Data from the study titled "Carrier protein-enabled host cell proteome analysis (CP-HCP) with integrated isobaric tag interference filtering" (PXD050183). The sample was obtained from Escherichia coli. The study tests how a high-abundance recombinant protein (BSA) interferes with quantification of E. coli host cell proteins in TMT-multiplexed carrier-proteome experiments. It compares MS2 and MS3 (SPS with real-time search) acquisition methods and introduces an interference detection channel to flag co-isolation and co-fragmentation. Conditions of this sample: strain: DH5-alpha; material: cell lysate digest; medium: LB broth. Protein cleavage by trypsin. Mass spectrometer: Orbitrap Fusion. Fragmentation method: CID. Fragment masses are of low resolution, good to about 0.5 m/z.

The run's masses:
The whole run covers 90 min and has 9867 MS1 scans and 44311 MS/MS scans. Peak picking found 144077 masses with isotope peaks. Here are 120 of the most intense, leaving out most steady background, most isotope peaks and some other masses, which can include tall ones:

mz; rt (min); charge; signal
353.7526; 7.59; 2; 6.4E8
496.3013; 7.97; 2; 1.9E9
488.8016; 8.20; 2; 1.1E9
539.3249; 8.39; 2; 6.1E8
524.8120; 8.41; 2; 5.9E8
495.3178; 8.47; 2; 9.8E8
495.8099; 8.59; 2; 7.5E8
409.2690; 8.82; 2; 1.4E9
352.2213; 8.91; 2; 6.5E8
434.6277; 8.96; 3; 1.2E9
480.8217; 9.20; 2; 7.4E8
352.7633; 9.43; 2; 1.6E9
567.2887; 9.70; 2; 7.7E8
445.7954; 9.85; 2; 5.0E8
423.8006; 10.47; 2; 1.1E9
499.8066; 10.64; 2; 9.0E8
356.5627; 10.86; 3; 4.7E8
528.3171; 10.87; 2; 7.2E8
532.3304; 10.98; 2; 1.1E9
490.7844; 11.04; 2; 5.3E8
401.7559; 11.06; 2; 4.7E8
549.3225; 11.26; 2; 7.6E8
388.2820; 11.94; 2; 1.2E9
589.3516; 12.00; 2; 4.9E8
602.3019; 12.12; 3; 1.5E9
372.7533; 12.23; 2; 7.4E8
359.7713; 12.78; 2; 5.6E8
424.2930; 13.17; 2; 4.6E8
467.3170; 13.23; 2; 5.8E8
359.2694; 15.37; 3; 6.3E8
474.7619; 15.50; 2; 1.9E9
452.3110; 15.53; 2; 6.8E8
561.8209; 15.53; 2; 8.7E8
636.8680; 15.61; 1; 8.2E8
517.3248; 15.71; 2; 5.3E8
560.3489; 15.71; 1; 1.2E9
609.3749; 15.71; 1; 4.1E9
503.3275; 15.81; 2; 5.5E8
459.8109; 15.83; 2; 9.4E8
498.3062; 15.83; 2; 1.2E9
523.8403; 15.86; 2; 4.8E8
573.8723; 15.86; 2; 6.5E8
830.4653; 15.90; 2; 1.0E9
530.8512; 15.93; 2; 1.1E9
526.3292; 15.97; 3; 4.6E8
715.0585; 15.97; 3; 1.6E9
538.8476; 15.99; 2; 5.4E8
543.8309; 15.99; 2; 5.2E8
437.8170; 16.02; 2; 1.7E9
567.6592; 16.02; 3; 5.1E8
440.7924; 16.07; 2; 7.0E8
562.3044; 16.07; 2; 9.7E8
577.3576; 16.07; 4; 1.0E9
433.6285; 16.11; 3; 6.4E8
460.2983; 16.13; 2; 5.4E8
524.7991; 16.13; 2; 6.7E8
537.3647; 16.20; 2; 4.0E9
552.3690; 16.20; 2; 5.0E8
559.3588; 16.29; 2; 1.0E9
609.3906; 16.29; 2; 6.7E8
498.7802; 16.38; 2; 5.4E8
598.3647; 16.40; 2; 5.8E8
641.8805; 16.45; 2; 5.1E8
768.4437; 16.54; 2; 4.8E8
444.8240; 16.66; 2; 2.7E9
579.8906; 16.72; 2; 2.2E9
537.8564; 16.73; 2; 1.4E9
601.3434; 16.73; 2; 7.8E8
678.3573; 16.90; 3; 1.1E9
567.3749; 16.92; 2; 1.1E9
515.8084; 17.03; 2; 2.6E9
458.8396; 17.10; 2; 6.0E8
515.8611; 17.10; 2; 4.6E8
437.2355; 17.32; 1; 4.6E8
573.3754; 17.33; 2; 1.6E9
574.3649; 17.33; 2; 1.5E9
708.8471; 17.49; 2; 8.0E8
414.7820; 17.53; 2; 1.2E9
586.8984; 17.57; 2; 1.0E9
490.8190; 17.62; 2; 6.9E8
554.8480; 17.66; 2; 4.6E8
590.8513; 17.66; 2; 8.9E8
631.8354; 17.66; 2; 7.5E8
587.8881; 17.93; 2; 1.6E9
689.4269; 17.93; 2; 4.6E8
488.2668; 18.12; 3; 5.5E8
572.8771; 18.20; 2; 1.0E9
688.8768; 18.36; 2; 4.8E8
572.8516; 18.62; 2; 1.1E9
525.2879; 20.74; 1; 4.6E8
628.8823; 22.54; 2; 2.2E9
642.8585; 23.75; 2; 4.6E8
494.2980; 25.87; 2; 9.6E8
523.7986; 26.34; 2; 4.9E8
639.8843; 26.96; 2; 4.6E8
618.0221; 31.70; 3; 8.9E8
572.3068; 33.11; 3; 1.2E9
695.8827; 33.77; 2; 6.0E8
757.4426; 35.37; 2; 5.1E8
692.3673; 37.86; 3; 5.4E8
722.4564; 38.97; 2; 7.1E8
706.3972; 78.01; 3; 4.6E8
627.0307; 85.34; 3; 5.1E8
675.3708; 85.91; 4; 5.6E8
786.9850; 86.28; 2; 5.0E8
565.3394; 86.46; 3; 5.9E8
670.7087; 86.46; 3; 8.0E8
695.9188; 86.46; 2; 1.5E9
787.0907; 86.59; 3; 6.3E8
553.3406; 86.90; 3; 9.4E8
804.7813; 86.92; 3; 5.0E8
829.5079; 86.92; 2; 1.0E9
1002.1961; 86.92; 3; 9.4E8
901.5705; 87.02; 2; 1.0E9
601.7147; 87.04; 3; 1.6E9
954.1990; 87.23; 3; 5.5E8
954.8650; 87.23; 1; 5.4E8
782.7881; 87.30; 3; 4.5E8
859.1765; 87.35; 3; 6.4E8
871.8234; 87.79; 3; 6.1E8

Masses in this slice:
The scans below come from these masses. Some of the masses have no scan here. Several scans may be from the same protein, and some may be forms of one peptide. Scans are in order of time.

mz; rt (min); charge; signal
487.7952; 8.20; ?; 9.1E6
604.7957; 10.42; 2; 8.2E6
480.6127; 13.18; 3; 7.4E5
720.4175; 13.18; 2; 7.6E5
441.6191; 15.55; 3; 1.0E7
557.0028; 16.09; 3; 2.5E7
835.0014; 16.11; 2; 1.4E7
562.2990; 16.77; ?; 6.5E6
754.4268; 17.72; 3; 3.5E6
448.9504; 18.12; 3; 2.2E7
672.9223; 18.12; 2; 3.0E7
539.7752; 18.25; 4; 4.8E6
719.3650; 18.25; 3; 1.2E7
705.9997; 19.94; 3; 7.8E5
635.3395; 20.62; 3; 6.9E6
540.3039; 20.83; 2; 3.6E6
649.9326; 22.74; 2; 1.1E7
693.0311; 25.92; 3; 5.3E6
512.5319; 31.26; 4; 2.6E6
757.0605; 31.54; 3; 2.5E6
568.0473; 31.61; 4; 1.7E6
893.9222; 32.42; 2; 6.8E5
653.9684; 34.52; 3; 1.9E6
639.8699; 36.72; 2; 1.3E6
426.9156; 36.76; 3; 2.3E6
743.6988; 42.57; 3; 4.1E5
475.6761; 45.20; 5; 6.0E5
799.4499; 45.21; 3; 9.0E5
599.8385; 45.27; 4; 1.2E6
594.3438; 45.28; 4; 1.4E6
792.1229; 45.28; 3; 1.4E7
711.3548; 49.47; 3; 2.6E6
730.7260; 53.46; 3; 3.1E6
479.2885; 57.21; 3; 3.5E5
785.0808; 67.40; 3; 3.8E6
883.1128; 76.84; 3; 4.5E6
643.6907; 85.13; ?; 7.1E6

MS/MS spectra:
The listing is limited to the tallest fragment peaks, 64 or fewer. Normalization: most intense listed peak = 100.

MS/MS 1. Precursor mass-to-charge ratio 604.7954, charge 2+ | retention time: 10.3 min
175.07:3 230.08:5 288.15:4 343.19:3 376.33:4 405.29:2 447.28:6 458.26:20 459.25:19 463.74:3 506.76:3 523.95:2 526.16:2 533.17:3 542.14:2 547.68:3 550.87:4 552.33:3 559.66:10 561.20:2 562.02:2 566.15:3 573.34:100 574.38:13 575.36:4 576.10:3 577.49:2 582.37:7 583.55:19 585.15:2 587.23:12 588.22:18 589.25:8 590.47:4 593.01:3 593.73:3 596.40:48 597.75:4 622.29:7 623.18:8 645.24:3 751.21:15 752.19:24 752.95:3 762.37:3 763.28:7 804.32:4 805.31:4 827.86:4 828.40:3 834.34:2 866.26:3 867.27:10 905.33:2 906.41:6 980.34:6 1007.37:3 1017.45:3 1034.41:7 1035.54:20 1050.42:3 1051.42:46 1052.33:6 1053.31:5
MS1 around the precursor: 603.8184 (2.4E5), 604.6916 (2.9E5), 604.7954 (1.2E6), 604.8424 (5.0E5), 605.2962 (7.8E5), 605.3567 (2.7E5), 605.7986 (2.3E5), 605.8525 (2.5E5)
Peak assignments:
458.26,b2
751.21,y6
587.23,b3
622.29,y5
1034.41,b7
804.32,b5
343.19,b1
866.26,y7
175.07,y1
905.33,b6
405.29,y3
Putative peptide: (tmt)-LDEGC(cam)TER (confident, 98%)
Protein: Fumarate reductase flavoprotein subunit (frdA, P00363)

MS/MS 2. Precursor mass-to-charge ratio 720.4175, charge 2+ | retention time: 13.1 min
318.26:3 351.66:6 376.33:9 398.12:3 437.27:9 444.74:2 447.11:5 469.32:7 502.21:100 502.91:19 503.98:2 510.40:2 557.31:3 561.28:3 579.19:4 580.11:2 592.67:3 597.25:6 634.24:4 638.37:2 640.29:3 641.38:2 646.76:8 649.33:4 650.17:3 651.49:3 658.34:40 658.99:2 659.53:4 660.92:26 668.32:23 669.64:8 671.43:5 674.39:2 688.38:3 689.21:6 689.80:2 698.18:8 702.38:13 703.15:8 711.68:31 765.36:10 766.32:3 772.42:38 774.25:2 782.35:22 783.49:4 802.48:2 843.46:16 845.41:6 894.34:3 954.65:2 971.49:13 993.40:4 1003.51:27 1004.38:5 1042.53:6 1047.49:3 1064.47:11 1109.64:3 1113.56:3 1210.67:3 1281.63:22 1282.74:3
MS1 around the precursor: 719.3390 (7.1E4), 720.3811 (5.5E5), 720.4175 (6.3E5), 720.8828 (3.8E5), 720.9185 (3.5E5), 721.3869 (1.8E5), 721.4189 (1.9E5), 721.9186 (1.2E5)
Peak assignments:
658.34,y4
772.42,y5
711.68,prec-H2O++
668.32,b8
782.35,b9
843.46,y6
971.49,y7
1064.47,b12
765.36,b9-NH3
376.33,y1
469.32,b6
597.25,b7
1042.53,y8
993.40,b11
579.19,b7-H2O
649.33,y11++
783.49,b9 iso1
1113.56,y9
398.12,b5
1047.49,b12-NH3
561.28,y3
766.32,b9-NH3 iso1
557.31,y9++
Putative peptide: AAIAAAQANPNAK(tmt) (confident, 99%)
Protein: Fumarate reductase flavoprotein subunit (frdA, P00363)

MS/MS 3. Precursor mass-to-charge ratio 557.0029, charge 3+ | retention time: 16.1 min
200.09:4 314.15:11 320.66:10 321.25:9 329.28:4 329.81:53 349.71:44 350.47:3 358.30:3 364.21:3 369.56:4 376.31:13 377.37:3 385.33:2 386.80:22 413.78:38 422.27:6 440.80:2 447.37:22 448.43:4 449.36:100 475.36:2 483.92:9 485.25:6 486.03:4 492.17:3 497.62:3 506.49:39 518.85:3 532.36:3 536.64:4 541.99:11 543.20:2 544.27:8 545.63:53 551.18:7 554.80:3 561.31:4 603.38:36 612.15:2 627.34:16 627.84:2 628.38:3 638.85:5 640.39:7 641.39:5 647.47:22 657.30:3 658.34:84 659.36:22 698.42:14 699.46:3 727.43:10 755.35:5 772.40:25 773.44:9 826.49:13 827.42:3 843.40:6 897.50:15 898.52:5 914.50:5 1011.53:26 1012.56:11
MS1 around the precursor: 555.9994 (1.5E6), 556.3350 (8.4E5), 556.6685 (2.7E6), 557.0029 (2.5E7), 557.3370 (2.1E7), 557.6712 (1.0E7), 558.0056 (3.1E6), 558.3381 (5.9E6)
Against scan 2, this peptide measures about 229.17 Da heavier. Recurring here: scan 2's y1, y3, y4, y5 and y6. Shifted by that mass: that scan's b5 to 627.34, b6 to 698.42, b7 to 826.49, b8 to 897.50, b9 to 1011.53.
Peak assignments:
449.36,b8++
658.34,y4
545.63,b10-H2O++
329.81,y4++
349.71,b6++
506.49,b9++
413.78,b7++
1011.53,b9
772.40,y5
447.37,y2
386.80,y5++
659.36,y4 iso1
647.47,b12++
627.34,b5
897.50,b8
698.42,b6
376.31,y1
826.49,b7
314.15,b5++
1012.56,b9 iso1
773.44,y5 iso1
544.27,y3-NH3
422.27,y6++
843.40,y6
485.25,b3
898.52,b8 iso1
755.35,y5-NH3
561.31,y3
448.43,y2 iso1
699.46,b6 iso1
377.37,y1 iso1
554.80,b10++
827.42,b7 iso1
358.30,y1-H2O
Putative peptide: (tmt)-AAIAAAQANPNAK(tmt) (confident, 99%)
Protein: Fumarate reductase flavoprotein subunit (frdA, P00363)

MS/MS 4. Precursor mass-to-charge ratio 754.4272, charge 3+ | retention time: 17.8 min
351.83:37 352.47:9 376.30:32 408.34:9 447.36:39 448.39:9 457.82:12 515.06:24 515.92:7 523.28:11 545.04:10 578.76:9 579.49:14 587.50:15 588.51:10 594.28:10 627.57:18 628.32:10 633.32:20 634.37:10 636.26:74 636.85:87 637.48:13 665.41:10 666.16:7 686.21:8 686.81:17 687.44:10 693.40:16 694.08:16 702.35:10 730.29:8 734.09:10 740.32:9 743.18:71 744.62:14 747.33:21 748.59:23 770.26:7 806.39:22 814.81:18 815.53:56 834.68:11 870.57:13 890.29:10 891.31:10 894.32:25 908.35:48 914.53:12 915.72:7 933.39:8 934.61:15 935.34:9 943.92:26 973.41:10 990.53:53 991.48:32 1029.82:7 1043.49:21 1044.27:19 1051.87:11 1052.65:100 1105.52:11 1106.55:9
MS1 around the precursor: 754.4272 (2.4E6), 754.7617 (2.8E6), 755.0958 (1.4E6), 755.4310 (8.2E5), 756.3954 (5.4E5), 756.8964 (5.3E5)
Peak assignments:
636.85,b7++
815.53,b3
990.53,y7
908.35,b12++
447.36,y2
351.83,b2++
991.48,y7 iso1
376.30,y1
515.06,b5++
748.59,prec-H2O+++
747.33,y4
633.32,y3
627.57,b7-H2O++
693.40,b9++
587.50,b1
934.61,b13-H2O++
914.53,b4
457.82,b4++
1105.52,y8
634.37,y3 iso1
448.39,y2 iso1
1106.55,y8 iso1
408.34,b3++
933.39,y6
915.72,b4 iso1
Putative peptide: (tmt)-K(tmt)DLVNQDGGENWAK(tmt) (confident, 99%)
Protein: Fumarate reductase flavoprotein subunit (frdA, P00363)

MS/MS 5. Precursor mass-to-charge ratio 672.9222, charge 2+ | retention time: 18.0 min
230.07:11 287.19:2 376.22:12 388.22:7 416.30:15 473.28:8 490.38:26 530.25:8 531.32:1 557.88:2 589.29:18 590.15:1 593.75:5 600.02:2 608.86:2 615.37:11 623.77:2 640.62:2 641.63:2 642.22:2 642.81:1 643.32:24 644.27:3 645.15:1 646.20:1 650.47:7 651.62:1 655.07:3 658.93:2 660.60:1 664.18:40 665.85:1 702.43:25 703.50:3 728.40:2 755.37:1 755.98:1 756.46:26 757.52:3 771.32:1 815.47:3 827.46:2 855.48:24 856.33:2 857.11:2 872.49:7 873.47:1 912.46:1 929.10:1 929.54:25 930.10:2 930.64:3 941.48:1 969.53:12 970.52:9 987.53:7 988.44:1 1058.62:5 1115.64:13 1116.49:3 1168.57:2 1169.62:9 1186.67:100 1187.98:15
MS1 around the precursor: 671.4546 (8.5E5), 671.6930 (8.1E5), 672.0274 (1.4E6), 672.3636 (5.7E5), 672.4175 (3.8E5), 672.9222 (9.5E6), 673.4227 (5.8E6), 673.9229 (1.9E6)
Peak assignments:
664.18,prec-H2O++
756.46,b6
490.38,y2
929.54,y7
702.43,y4
855.48,b7
643.32,b5
589.29,y3
416.30,b2
376.22,y1
969.53,b8
615.37,a5
970.52,b8 iso1
530.25,b4
388.22,a2
872.49,y6
1058.62,y8
815.47,y5
757.52,b6 iso1
703.50,y4 iso1
644.27,b5 iso1
287.19,b1
827.46,a7
856.33,b7 iso1
728.40,a6
531.32,b4 iso1
590.15,y3 iso1
873.47,y6 iso1
Putative peptide: (tmt)-GEGGILVNK(tmt) (confident, 99%)
Protein: Fumarate reductase flavoprotein subunit (frdA, P00363)

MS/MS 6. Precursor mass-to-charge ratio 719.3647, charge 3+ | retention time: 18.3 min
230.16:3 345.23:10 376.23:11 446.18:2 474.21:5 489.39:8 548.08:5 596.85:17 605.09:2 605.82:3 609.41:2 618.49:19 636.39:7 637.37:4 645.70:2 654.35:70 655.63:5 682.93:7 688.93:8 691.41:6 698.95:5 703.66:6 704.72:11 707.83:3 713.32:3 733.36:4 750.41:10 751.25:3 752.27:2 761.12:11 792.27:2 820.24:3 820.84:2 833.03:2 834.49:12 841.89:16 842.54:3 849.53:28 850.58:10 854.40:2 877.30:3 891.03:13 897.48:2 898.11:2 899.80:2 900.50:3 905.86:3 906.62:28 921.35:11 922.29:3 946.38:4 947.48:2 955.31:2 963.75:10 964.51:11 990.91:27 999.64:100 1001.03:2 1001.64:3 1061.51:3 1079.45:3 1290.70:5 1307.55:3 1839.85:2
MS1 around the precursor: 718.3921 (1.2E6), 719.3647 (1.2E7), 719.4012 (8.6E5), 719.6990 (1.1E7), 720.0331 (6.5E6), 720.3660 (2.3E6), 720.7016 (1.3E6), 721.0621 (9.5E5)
Peak assignments:
654.35,b9++
849.53,y5
906.62,y13++
618.49,y8++
596.85,b8++
841.89,y12++
891.03,b13++
834.49,b12++
921.35,b6
964.51,y6
761.12,b11++
376.23,y1
345.23,b1
850.58,y5 iso1
750.41,y4
489.39,y2
636.39,y3
682.93,y9++
474.21,b2
637.37,y3 iso1
1061.51,y7-H2O
713.32,prec-H2O+++
751.25,y4 iso1
1079.45,y7
922.29,b6 iso1
1307.55,b9
792.27,b5
609.41,y8-H2O++
833.03,y12-H2O++
446.18,a2
897.48,y13-H2O++
Putative peptide: (tmt)-DEGC(cam)TERDDVNFLK(tmt) (confident, 99%)
Protein: Fumarate reductase flavoprotein subunit (frdA, P00363)

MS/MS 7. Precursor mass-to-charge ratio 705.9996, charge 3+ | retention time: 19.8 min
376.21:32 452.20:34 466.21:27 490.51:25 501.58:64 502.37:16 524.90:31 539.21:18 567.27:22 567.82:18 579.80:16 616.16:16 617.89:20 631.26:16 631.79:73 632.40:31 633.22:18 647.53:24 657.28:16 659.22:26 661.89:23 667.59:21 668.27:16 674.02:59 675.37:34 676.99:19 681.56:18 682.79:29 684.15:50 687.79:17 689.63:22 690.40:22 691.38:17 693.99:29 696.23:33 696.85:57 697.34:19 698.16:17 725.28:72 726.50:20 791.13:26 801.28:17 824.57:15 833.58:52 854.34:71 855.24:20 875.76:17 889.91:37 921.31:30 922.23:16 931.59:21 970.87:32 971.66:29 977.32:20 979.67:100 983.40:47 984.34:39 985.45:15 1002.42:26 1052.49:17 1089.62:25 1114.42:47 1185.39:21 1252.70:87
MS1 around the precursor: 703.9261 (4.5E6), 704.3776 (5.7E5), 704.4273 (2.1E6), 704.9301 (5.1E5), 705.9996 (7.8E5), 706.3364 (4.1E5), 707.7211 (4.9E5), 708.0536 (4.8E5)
Peak assignments:
631.79,b9++
725.28,y6
854.34,y7
833.58,b13++
983.40,y8
1114.42,y9
889.91,b14++
696.23,b10++
466.21,b6++
1002.42,b7
567.27,b8++
1185.39,y10
931.59,b6
855.24,y7 iso1
668.27,y5
Putative peptide: (tmt)-RDEMGLAMEEGC(cam)GIYR (confident, 99%)
Protein: Fumarate reductase flavoprotein subunit (frdA, P00363)

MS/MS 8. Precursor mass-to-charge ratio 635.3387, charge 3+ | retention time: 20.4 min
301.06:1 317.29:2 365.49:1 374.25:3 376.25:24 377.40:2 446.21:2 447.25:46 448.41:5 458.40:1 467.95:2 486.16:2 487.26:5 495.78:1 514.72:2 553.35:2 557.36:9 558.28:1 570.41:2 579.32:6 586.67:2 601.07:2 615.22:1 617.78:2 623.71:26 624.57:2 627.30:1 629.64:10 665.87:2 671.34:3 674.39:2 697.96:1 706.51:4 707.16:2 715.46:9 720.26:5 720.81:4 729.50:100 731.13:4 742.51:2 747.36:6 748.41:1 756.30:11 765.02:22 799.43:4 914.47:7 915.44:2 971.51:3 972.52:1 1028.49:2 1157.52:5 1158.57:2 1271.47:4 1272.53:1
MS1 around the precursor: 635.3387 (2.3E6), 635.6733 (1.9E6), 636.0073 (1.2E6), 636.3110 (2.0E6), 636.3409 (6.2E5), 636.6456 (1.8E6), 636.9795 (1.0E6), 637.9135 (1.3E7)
Compared with scan 4, this peptide measures about 357.27 Da lighter. Shared peaks include that scan's y1, y2 and y4. Moved by the same mass, divided by the ion's charge: scan 4's b4 to 557.36 (b3 here), b9++ to 514.72 (b8++ here), b12++ to 729.50 (b11++ here).
Peak assignments:
729.50,b11++
447.25,y2
376.25,y1
765.02,b12++
756.30,b12-H2O++ or b12-NH3++
629.64,prec-H2O+++
557.36,b3
914.47,b6
747.36,y4
579.32,b9++
448.41,y2 iso1
720.26,b11-H2O++
1157.52,b9
1271.47,b10
799.43,b5
374.25,y4++
971.51,b7
671.34,b4
617.78,y9++
486.16,b7++
514.72,b8++
1028.49,b8
377.40,y1 iso1
1158.57,b9 iso1
915.44,b6 iso1
748.41,y4 iso1
558.28,b3 iso1
1272.53,b10 iso1
Putative peptide: (tmt)-DLVNQDGGENWAK(tmt) (confident, 99%)
Protein: Fumarate reductase flavoprotein subunit (frdA, P00363)

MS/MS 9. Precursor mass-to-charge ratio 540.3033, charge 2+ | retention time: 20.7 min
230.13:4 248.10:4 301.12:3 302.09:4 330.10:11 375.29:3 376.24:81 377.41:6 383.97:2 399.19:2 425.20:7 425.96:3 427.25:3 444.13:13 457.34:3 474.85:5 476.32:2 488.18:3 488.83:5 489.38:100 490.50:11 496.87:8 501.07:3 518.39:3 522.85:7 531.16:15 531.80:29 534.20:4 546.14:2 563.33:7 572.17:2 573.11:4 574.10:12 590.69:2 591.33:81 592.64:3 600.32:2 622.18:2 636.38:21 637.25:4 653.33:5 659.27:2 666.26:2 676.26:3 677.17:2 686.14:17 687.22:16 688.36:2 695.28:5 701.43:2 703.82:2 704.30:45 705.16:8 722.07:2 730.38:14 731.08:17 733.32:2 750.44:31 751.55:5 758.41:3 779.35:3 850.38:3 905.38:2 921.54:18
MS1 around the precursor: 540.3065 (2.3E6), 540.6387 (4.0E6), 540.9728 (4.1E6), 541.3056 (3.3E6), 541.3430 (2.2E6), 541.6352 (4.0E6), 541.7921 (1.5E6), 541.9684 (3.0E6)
Against scan 6, this peptide measures about 1076.48 Da lighter. Recurring here: that scan's y1, y2, y3 and y4.
Peak assignments:
489.38,y2
376.24,y1
591.33,b5
704.30,b6
750.44,y4
636.38,y3
531.16,prec-H2O++
444.13,b4
574.10,b5-NH3
490.50,y2 iso1
330.10,b3
705.16,b6 iso1
425.20,y5++
377.41,y1 iso1
751.55,y4 iso1
573.11,b5-H2O
302.09,a3
637.25,y3 iso1
676.26,a6
Putative peptide: DDVNFLK(tmt) (confident, 98%)
Protein: Fumarate reductase flavoprotein subunit (frdA, P00363)

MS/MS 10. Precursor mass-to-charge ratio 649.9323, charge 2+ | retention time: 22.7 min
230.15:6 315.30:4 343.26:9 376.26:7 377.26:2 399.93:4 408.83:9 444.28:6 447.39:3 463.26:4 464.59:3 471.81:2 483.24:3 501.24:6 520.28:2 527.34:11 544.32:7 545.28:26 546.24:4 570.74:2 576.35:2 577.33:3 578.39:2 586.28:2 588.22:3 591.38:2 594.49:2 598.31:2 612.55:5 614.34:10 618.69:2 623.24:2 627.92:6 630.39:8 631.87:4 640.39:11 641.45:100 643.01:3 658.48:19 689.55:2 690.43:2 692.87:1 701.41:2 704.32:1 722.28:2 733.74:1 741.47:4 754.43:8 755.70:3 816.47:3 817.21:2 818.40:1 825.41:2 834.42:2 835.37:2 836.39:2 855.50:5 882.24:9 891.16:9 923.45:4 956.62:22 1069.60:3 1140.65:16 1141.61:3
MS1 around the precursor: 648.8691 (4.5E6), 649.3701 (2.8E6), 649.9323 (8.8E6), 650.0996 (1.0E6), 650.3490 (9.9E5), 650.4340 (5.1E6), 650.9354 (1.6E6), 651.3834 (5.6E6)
Peak assignments:
545.28,b3
956.62,y7
658.48,b4
640.39,b4-H2O
527.34,b3-H2O or y3-NH3
343.26,b1
630.39,a4
754.43,y5
376.26,y1
544.32,y3
444.28,b2
855.50,y6
315.30,a1
546.24,b3 iso1
923.45,b7
447.39,y2
377.26,y1 iso1
Putative peptide: (tmt)-ITTLPPAK(tmt) (confident, 99%)
Protein: Fumarate reductase flavoprotein subunit (frdA, P00363)

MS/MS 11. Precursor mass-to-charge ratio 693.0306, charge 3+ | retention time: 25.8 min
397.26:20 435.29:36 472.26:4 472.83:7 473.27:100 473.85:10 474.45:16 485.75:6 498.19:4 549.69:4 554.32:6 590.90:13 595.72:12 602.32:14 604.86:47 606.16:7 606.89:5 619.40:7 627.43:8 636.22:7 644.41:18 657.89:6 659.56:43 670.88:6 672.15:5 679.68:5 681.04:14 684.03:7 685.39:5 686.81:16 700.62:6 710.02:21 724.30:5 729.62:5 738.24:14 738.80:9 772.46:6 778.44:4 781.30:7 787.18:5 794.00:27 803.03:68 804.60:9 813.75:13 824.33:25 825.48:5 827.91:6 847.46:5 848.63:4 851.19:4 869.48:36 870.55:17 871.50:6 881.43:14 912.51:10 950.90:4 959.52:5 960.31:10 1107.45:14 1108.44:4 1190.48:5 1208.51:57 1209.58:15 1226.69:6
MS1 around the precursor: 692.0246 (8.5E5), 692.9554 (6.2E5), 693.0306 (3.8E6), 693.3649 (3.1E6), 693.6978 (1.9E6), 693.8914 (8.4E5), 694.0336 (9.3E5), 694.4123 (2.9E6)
Peak assignments:
473.27,y2
803.03,y13++ or b13++
1208.51,b9
604.86,b9++
869.48,y6
435.29,y6++
794.00,b13-H2O++ or y13-H2O++
824.33,b5
710.02,b11++
644.41,b10-H2O++
870.55,y6 iso1
1209.58,b9 iso1
881.43,b6
738.24,b12++
602.32,y3
1107.45,b8
595.72,b9-H2O++
627.43,y10++
636.22,b3
485.75,y7++
772.46,y5
554.32,b8++
1190.48,b9-H2O
825.48,b5 iso1
1108.44,b8 iso1
Putative peptide: (tmt)-QDYGMGPETPLGEPK(tmt) (confident, 99%)
Protein: Fumarate reductase flavoprotein subunit (frdA, P00363)

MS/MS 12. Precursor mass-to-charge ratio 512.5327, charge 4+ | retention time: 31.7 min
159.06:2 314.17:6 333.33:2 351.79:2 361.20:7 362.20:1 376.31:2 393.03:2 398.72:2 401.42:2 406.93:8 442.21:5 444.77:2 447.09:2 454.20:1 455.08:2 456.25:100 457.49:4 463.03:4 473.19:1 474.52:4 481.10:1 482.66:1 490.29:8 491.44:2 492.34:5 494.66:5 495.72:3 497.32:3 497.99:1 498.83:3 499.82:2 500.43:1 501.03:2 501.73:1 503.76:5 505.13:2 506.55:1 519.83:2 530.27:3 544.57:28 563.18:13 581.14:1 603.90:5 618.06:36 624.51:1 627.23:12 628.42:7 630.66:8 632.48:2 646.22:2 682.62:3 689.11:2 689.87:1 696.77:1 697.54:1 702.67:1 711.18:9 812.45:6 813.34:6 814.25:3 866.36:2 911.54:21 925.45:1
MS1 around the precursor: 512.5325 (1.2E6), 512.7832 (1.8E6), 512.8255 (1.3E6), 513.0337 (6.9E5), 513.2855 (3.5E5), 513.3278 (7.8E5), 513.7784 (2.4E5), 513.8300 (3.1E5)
Peak assignments:
618.06,b7++
544.57,b6++
563.18,b10+++
627.23,y4
711.18,b8++
490.29,y3
361.20,y2
628.42,y4 iso1
314.17,y4++
491.44,y3 iso1
444.77,b4++
401.42,b3++
159.06,W immonium
362.20,y2 iso1
Putative peptide: (tmt)-DK(tmt)VSQAFWHEWR (confident, 99%)
Protein: Fumarate reductase flavoprotein subunit (frdA, P00363)

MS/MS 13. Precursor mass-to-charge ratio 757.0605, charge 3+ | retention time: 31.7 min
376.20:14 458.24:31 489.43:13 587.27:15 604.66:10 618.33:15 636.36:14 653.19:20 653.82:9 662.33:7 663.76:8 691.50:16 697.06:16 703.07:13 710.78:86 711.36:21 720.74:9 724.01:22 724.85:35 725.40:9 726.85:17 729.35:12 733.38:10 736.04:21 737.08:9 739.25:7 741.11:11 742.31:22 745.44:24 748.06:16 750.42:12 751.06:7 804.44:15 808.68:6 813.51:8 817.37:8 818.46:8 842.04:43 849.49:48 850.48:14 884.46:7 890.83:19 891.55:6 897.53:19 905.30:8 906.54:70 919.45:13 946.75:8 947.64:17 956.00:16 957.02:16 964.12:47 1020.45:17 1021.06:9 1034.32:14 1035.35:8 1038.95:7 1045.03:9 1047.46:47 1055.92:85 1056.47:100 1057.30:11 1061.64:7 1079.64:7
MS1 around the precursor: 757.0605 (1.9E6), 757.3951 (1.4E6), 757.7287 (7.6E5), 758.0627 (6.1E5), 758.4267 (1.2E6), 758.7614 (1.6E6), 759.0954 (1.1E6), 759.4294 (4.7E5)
Relative to scan 6, the neutral mass is about 113.09 Da heavier. The peaks in common include scan 6's y1, y3, y4, y5, y7, y12++ and y13++. Shifted by that mass, divided by the ion's charge: scan 6's b1 to 458.24 (b2 here), b2 to 587.27 (b3 here), b5 to 905.30 (b6 here), b6 to 1034.32 (b7 here), b8++ to 653.19 (b9++ here).
Peak assignments:
710.78,b10++
906.54,y13++
849.49,y5
964.12,y14++
842.04,y12++
458.24,b2
653.19,b9++
890.83,b13++
947.64,b14++
804.44,b5 or y11-H2O++
587.27,b3
618.33,y8++ or y3-H2O
850.48,y5 iso1
376.20,y1
636.36,y3
1034.32,b7
489.43,y2 or y10+++
750.42,y4
733.38,y10++ or y4-NH3
905.30,b6
817.37,b12++
813.51,y11++
1035.35,b7 iso1
1079.64,y7
1061.64,y7-H2O
Putative peptide: (tmt)-LDEGC(cam)TERDDVNFLK(tmt) (confident, 99%)
Protein: Fumarate reductase flavoprotein subunit (frdA, P00363)

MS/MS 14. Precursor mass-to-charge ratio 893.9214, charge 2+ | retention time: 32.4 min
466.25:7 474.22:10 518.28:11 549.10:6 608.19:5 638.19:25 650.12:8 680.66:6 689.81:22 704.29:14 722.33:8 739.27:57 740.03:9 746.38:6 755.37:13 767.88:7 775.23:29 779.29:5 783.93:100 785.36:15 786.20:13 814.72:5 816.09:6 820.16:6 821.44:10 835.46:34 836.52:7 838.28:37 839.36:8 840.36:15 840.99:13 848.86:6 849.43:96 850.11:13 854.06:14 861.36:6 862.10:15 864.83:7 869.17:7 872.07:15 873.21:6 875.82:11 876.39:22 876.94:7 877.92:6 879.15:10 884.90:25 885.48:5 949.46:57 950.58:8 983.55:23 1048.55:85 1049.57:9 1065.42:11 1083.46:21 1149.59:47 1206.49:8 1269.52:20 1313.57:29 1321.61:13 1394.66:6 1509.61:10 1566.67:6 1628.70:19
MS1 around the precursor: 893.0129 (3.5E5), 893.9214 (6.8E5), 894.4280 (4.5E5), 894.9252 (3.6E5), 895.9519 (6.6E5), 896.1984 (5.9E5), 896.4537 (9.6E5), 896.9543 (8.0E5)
Peak assignments:
1048.55,b8
739.27,y8
949.46,b7
1149.59,b9
838.28,y9
638.19,y7
884.90,prec-H2O++
704.29,b4-H2O
1321.61,b11
1065.42,y12
1509.61,b13
1049.57,b8 iso1
1206.49,b10
722.33,b4
950.58,b7 iso1
839.36,y9 iso1
466.25,y5
1566.67,b14
1394.66,y15
608.19,b3
779.29,b5
Putative peptide: (tmt)-YNTNGGIVTGDGMGMA (confident, 99%)
Protein: Fumarate reductase flavoprotein subunit (frdA, P00363)

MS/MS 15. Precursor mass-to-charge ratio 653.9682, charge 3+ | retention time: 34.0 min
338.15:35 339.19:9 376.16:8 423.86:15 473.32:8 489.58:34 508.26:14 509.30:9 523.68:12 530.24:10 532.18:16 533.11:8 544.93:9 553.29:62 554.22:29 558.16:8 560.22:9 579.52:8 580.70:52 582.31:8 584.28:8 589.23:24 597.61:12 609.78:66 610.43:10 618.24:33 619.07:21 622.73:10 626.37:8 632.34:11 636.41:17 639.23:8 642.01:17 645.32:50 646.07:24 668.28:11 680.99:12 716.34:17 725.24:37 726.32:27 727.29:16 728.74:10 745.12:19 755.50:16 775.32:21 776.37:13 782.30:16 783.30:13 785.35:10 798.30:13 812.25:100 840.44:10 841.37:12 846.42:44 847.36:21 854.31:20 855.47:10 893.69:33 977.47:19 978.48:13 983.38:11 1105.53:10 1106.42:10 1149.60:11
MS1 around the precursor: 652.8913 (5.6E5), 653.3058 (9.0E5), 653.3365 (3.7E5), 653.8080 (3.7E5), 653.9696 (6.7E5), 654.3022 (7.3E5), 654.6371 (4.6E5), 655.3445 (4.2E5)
Compared with scan 7, the neutral mass is about 156.09 Da lighter. Shared peaks include that scan's y5, y6, y7 and y8. Moved by the same mass, divided by the ion's charge: scan 7's b6 to 775.32 (b5 here), b7 to 846.42 (b6 here), b8++ to 489.58 (b7++ here), b10++ to 618.24 (b9++ here), b13++ to 755.50 (b12++ here).
Peak assignments:
812.25,b13++
846.42,b6
725.24,y6
338.15,y2
489.58,b7++
893.69,b14++
618.24,b9++
775.32,b5
847.36,b6 iso1
854.31,y7
977.47,b7
755.50,b12++
508.26,y4
776.37,b5 iso1
978.48,b7 iso1
668.28,y5
983.38,y8
855.47,y7 iso1
558.16,y9++
584.28,y10-H2O++
Putative peptide: (tmt)-DEMGLAMEEGC(cam)GIYR (probable, 90%)
Protein: Fumarate reductase flavoprotein subunit (frdA, P00363)

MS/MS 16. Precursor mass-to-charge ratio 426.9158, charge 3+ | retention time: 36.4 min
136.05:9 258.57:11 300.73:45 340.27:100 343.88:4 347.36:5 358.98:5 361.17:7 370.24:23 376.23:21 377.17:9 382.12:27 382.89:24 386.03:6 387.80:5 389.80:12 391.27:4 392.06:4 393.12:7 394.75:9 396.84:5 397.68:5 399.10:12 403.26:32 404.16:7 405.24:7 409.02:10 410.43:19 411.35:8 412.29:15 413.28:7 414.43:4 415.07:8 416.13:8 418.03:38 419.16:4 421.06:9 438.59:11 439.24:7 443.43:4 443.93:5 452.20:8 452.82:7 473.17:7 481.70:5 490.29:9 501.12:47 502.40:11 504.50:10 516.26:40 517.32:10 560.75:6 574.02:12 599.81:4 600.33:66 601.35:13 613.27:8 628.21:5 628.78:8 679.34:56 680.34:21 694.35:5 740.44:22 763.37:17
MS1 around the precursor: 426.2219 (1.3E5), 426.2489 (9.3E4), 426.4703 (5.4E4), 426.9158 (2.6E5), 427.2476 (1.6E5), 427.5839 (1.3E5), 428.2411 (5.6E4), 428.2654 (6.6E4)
Peak assignments:
340.27,y5++
600.33,b4
679.34,y5
501.12,b3
300.73,b4++
516.26,y4
403.26,y3
382.12,b5++
680.34,y5 iso1
763.37,b5
601.35,b4 iso1
389.80,y6++
258.57,y4++
517.32,y4 iso1
136.05,Y immonium
421.06,prec-H2O+++
404.16,y3 iso1
473.17,a3
Putative peptide: (tmt)-GDVVYLDLR (confident, 99%)
Protein: Fumarate reductase flavoprotein subunit (frdA, P00363)

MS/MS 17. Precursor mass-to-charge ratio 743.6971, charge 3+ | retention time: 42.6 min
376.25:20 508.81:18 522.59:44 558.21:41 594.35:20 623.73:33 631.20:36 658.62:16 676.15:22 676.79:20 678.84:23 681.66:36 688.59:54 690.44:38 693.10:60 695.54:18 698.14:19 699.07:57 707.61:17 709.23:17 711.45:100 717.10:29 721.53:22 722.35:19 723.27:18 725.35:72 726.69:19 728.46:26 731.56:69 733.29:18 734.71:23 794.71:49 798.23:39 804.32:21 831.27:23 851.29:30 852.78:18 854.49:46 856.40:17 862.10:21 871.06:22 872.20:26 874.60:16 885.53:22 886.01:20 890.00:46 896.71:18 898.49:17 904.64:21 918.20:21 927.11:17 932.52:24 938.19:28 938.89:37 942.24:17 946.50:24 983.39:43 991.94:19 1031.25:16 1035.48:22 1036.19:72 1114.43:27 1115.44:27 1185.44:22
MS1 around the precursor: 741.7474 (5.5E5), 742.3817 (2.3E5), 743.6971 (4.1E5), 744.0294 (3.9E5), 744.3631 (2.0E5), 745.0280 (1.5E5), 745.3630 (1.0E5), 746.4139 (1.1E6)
Relative to scan 7, the neutral mass is about 113.09 Da heavier. Recurring here: that scan's y6, y7, y8, y9 and y10. Shifted by that mass, divided by the ion's charge: scan 7's b8++ to 623.73 (b9++ here), b9++ to 688.59 (b10++ here), b13++ to 890.00 (b14++ here), b14++ to 946.50 (b15++ here).
Peak assignments:
725.35,y6
688.59,b10++
854.49,y7
890.00,b14++
983.39,y8
558.21,b8++ or y9++
623.73,b9++
1114.43,y9
946.50,b15++
1185.44,y10
856.40,b5-H2O
Putative peptide: (tmt)-IRDEMGLAMEEGC(cam)GIYR (confident, 99%)
Protein: Fumarate reductase flavoprotein subunit (frdA, P00363)

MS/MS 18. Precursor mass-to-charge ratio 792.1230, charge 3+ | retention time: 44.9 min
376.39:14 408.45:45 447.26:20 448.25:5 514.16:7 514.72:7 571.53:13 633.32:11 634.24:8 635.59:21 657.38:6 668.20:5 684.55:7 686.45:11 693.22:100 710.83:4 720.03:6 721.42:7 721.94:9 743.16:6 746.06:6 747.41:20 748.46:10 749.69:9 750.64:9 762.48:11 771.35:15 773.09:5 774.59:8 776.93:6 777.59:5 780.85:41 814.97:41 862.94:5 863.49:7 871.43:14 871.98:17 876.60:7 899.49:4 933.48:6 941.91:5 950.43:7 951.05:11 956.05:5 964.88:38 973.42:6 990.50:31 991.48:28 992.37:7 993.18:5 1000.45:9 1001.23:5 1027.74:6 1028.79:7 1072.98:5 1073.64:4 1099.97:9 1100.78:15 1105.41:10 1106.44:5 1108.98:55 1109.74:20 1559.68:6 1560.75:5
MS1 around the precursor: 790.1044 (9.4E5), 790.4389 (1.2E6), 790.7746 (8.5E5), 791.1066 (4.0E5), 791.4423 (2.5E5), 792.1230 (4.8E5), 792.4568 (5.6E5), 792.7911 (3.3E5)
Compared with scan 4, the neutral mass is about 113.09 Da heavier. Shared peaks include that scan's y1, y2, y3, y4, y6, y7 and y8. Moved by the same mass, divided by the ion's charge: that scan's b2++ to 408.45 (b3++ here), b4 to 1027.74 (b5 here), b5++ to 571.53 (b6++ here), b7++ to 693.22 (b8++ here), b12++ to 964.88 (b13++ here).
Peak assignments:
693.22,b8++
408.45,b3++
780.85,y12++
964.88,b13++
990.50,y7
635.59,b7++
747.41,y4
447.26,y2
771.35,y12-H2O++
376.39,y1
871.43,b12++
571.53,b6++
633.32,y3
1105.41,y8
748.46,y4 iso1
1000.45,b14++
721.42,b9++
1027.74,b5
933.48,y6
973.42,y7-NH3
1559.68,y12
1106.44,y8 iso1
448.25,y2 iso1
1560.75,y12 iso1
Putative peptide: (tmt)-LK(tmt)DLVNQDGGENWAK(tmt) (confident, 99%)
Protein: Fumarate reductase flavoprotein subunit (frdA, P00363)

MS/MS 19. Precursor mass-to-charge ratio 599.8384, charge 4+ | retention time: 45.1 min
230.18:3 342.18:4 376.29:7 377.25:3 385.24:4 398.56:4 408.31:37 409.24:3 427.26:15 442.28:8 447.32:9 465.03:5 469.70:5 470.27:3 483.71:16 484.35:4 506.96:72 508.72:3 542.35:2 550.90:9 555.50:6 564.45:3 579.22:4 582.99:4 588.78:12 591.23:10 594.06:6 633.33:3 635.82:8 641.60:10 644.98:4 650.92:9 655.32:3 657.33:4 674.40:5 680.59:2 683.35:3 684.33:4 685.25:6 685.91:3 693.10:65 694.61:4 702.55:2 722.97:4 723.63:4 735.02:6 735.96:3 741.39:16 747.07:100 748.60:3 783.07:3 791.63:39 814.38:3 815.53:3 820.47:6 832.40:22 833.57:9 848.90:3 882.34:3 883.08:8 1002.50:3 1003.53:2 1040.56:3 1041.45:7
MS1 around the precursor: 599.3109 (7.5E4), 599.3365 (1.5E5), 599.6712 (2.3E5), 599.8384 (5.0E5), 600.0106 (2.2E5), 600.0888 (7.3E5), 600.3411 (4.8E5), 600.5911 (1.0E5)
Compared with scan 18, this peptide measures about 21.98 Da heavier. The peaks in common include scan 18's b3++, b7++, b8++, y1, y2 and y3. Moved by the same mass, divided by the ion's charge: scan 18's y12++ to 791.63.
Peak assignments:
506.96,y7++
693.10,b8++
791.63,y12++
408.31,b3++
741.39,b10-NH3++ or b10-H2O++
447.32,y2
635.82,b7++
376.29,y1
735.02,y11++
564.45,y8++
848.90,y13++
633.33,y3
Putative peptide: (tmt)-LK(tmt)DLVNQDGGENWAK(tmt) with a sodium ion in place of a proton (+21.982 Da) (unlocalised) (probable, 90%)
Protein: Fumarate reductase flavoprotein subunit (frdA, P00363)

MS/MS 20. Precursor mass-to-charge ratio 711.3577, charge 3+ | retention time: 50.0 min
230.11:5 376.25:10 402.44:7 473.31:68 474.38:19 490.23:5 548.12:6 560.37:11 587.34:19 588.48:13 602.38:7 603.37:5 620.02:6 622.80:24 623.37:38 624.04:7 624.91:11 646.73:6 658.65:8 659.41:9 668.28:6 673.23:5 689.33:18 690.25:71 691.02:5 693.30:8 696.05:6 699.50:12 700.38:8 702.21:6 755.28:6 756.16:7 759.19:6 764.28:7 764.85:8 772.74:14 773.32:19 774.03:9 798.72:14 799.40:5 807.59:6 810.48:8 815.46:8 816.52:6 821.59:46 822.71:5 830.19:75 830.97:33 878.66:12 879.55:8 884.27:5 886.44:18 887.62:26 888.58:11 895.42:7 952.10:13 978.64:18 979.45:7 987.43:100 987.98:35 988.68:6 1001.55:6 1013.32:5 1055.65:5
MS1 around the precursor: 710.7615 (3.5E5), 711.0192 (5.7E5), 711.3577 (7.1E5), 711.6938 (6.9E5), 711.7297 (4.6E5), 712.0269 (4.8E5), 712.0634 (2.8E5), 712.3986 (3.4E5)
Peak assignments:
690.25,b10++
978.64,b15++
886.44,y15++
376.25,y6++
659.41,b4
764.85,y13++
602.38,b3
490.23,y8++
Putative peptide: (tmt)-ESRGAHQRLDEGC(cam)TER with an M+2 precursor (probable, 95%)
Protein: Fumarate reductase flavoprotein subunit (frdA, P00363)

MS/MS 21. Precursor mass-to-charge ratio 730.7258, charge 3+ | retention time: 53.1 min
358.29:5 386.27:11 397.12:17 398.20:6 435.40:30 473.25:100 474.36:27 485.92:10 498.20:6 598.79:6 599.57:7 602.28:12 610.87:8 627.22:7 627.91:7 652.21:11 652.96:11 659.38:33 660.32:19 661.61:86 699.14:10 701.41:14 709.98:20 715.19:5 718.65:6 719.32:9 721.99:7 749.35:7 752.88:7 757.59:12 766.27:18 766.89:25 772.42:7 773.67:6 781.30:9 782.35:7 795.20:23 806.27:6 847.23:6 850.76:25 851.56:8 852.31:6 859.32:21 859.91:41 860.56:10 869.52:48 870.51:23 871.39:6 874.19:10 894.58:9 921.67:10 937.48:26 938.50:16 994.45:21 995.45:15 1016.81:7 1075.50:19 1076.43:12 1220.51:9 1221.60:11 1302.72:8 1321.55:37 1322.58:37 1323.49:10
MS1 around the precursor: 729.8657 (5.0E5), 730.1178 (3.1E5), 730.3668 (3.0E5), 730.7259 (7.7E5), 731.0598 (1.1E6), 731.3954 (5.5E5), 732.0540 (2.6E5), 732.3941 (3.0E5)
Against scan 11, the neutral mass is about 113.09 Da heavier. Recurring here: scan 11's y2, y3, y5, y6, y6++, y7++ and y10++. Moved by the same mass, divided by the ion's charge: scan 11's b3 to 749.35 (b4 here), b5 to 937.48 (b6 here), b6 to 994.45 (b7 here), b8 to 1220.51 (b9 here), b8++ to 610.87 (b9++ here).
Peak assignments:
473.25,y2
661.61,b10++
869.52,y6
859.91,b14++
1322.58,b10 iso1
1321.55,b10
659.38,y4
435.40,y6++
474.36,y2 iso1
937.48,b6
795.20,b13++
870.51,y6 iso1
994.45,b7
709.98,b11++
766.27,b12++
938.50,b6 iso1
995.45,b7 iso1
757.59,b12-H2O++
602.28,y3
485.92,y7++
1220.51,b9
610.87,b9++
749.35,b4
772.42,y5
627.22,y10++
598.79,y9++
806.27,b5
358.29,y1-H2O
Putative peptide: (tmt)-LQDYGMGPETPLGEPK(tmt) (confident, 99%)
Protein: Fumarate reductase flavoprotein subunit (frdA, P00363)

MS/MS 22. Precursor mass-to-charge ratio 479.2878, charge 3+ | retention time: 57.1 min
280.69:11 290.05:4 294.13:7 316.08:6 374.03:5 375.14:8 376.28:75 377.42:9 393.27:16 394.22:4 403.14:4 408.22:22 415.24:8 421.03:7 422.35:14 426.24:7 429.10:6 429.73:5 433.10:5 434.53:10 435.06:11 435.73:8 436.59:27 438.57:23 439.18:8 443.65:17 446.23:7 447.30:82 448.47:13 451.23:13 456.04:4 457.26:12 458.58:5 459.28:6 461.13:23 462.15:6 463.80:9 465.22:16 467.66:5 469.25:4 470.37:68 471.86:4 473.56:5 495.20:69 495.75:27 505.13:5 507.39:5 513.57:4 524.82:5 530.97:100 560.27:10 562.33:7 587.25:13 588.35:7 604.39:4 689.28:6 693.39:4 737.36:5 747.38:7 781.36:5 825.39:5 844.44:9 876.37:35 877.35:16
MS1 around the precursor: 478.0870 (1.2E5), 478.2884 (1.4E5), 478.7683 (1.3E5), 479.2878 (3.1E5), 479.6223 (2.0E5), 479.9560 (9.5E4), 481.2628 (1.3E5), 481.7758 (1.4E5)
Peak assignments:
530.97,b7++
447.30,y2
376.28,y1
495.20,b6++
876.37,b5
438.57,b5++
877.35,b5 iso1
587.25,b3
448.47,y2 iso1
280.69,y3++
560.27,y3
377.42,y1 iso1
747.38,b4
446.23,a2
689.28,y4
Putative peptide: (tmt)-PFIC(cam)ELAK(tmt) (confident, 99%)
Protein: Fumarate reductase flavoprotein subunit (frdA, P00363)

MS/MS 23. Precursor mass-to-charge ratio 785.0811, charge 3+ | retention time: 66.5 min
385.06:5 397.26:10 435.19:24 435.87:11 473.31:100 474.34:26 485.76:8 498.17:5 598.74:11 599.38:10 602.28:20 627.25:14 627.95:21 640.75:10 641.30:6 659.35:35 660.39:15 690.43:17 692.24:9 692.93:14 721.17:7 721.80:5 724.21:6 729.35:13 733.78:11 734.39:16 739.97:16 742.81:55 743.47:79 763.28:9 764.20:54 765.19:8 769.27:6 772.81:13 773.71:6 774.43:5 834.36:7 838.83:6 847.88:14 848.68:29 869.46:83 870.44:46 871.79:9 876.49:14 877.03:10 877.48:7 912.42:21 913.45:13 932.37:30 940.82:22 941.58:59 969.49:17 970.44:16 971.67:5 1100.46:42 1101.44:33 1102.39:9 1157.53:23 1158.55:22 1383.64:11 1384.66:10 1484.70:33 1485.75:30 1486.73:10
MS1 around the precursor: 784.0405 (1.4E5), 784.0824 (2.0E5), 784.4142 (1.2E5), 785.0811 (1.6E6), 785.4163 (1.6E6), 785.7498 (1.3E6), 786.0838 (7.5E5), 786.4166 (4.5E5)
Relative to scan 21, this peptide measures about 163.07 Da heavier. Recurring here: scan 21's y2, y3, y4, y6, y6++, y7++, y9++ and y10++. Shifted by that mass: that scan's b4 to 912.42 (b5 here), b5 to 969.49 (b6 here), b6 to 1100.46 (b7 here), b7 to 1157.53 (b8 here), b9 to 1383.64 (b10 here).
Peak assignments:
473.31,y2
869.46,y6
742.81,b11++
870.44,y6 iso1
1100.46,b7
659.35,y4
1101.44,b7 iso1
1484.70,b11
1485.75,b11 iso1
474.34,y2 iso1
435.19,y6++
1157.53,b8
940.82,b15++
912.42,b5
627.95,b9++
602.28,y3
969.49,b6
660.39,y4 iso1
847.88,b13++
627.25,y10++
692.93,y11++
876.49,b14++
913.45,b5 iso1
598.74,y9++
1383.64,b10
733.78,b11-H2O++
692.24,b10++
485.76,y7++
721.17,y12++
641.30,y4-H2O
838.83,b13-H2O++
Putative peptide: (tmt)-YLQDYGMGPETPLGEPK(tmt) (confident, 99%)
Protein: Fumarate reductase flavoprotein subunit (frdA, P00363)

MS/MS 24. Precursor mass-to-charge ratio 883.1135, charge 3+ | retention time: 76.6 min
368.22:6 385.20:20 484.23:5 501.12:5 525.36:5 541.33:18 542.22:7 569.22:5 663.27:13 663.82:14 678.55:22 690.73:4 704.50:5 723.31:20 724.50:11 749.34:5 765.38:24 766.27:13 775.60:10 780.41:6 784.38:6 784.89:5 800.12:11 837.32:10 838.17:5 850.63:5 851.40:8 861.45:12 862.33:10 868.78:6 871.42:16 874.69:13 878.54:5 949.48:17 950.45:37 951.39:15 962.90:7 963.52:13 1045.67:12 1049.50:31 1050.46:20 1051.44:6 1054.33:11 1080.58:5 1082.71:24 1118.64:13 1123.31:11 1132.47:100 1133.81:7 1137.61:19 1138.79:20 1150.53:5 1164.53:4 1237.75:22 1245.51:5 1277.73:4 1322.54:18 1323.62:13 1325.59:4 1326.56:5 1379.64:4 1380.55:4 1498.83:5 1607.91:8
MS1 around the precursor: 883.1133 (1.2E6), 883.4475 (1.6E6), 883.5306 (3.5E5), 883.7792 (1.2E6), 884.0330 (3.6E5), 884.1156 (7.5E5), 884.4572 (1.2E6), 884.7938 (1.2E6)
Peak assignments:
1132.47,b21++
950.45,b7
1049.50,b8
1082.71,b20++
765.38,y7
678.55,y6
385.20,y3
723.31,b4
1050.46,b8 iso1
1137.61,y11
541.33,y5
1322.54,b11
949.48,y9
951.39,b7 iso1
663.82,y13++
1323.62,b11 iso1
766.27,y7 iso1
861.45,y8-NH3
800.12,y16++
724.50,b4 iso1
1054.33,b19++
775.60,b14-H2O++
837.32,b6
962.90,y20++
542.22,y5 iso1
784.38,b14++
368.22,y3-NH3
780.41,b5
749.34,y15++
1150.53,b9
838.17,b6 iso1
1080.58,y10
569.22,y11++
878.54,y8
484.23,y4
1325.59,y13
1380.55,b12 iso1
1379.64,b12
Putative peptide: (tmt)-YNTN(deam)GGIVTGDGMGMALSHGVPLR (probable, 85%) / (tmt)-YN(deam)TNGGIVTGDGMGMALSHGVPLR (unlikely, 10%)
The site of the modification is ambiguous.
Protein: Fumarate reductase flavoprotein subunit (frdA, P00363)

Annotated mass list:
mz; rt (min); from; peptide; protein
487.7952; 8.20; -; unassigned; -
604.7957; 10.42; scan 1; (tmt)-LDEGC(cam)TER; frdA
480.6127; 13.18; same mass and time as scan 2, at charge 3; AAIAAAQANPNAK(tmt); frdA
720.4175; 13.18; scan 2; AAIAAAQANPNAK(tmt); frdA
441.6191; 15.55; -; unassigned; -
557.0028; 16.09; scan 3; (tmt)-AAIAAAQANPNAK(tmt); frdA
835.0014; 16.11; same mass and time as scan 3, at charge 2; (tmt)-AAIAAAQANPNAK(tmt); frdA
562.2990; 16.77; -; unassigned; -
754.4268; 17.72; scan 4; (tmt)-K(tmt)DLVNQDGGENWAK(tmt); frdA
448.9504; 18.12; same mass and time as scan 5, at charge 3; (tmt)-GEGGILVNK(tmt); frdA
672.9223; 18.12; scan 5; (tmt)-GEGGILVNK(tmt); frdA
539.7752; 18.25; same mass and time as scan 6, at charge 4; (tmt)-DEGC(cam)TERDDVNFLK(tmt); frdA
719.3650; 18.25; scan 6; (tmt)-DEGC(cam)TERDDVNFLK(tmt); frdA
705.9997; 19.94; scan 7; (tmt)-RDEMGLAMEEGC(cam)GIYR; frdA
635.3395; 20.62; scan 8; (tmt)-DLVNQDGGENWAK(tmt); frdA
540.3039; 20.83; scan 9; DDVNFLK(tmt); frdA
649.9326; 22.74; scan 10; (tmt)-ITTLPPAK(tmt); frdA
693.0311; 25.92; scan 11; (tmt)-QDYGMGPETPLGEPK(tmt); frdA
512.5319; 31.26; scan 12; (tmt)-DK(tmt)VSQAFWHEWR; frdA
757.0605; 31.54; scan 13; (tmt)-LDEGC(cam)TERDDVNFLK(tmt); frdA
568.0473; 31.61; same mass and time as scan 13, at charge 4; (tmt)-LDEGC(cam)TERDDVNFLK(tmt); frdA
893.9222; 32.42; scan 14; (tmt)-YNTNGGIVTGDGMGMA; frdA
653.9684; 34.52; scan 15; (tmt)-DEMGLAMEEGC(cam)GIYR; frdA
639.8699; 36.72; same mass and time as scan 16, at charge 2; (tmt)-GDVVYLDLR; frdA
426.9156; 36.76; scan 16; (tmt)-GDVVYLDLR; frdA
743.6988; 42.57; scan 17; (tmt)-IRDEMGLAMEEGC(cam)GIYR; frdA
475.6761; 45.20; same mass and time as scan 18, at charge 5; (tmt)-LK(tmt)DLVNQDGGENWAK(tmt); frdA
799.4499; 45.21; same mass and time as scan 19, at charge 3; (tmt)-LK(tmt)DLVNQDGGENWAK(tmt) and a sodium ion in place of a proton (+21.982 Da), position not fixed by the fragments; frdA
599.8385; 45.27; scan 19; (tmt)-LK(tmt)DLVNQDGGENWAK(tmt) plus a sodium ion in place of a proton (+21.982 Da), site not determined; frdA
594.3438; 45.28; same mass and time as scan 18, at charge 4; (tmt)-LK(tmt)DLVNQDGGENWAK(tmt); frdA
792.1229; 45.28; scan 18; (tmt)-LK(tmt)DLVNQDGGENWAK(tmt); frdA
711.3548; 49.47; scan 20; (tmt)-ESRGAHQRLDEGC(cam)TER with an M+2 precursor; frdA
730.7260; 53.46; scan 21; (tmt)-LQDYGMGPETPLGEPK(tmt); frdA
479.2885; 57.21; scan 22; (tmt)-PFIC(cam)ELAK(tmt); frdA
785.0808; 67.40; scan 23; (tmt)-YLQDYGMGPETPLGEPK(tmt); frdA
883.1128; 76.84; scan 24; (tmt)-YNTN(deam)GGIVTGDGMGMALSHGVPLR (site uncertain); frdA
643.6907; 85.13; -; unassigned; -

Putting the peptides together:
- Scans 1, 2, 3, 4, 5, 6, 7, 8, 9, 10, 11, 12, 13, 14, 15, 16, 17, 18, 19, 20, 21, 22, 23 and 24: 22 peptides of Fumarate reductase flavoprotein subunit (frdA, P00363). These scans cover residues 20-32, 202-225, 250-258, 263-279, 289-300, 310-318, 330-337, 437-468, 528-550 and 571-578 of its 602 residues.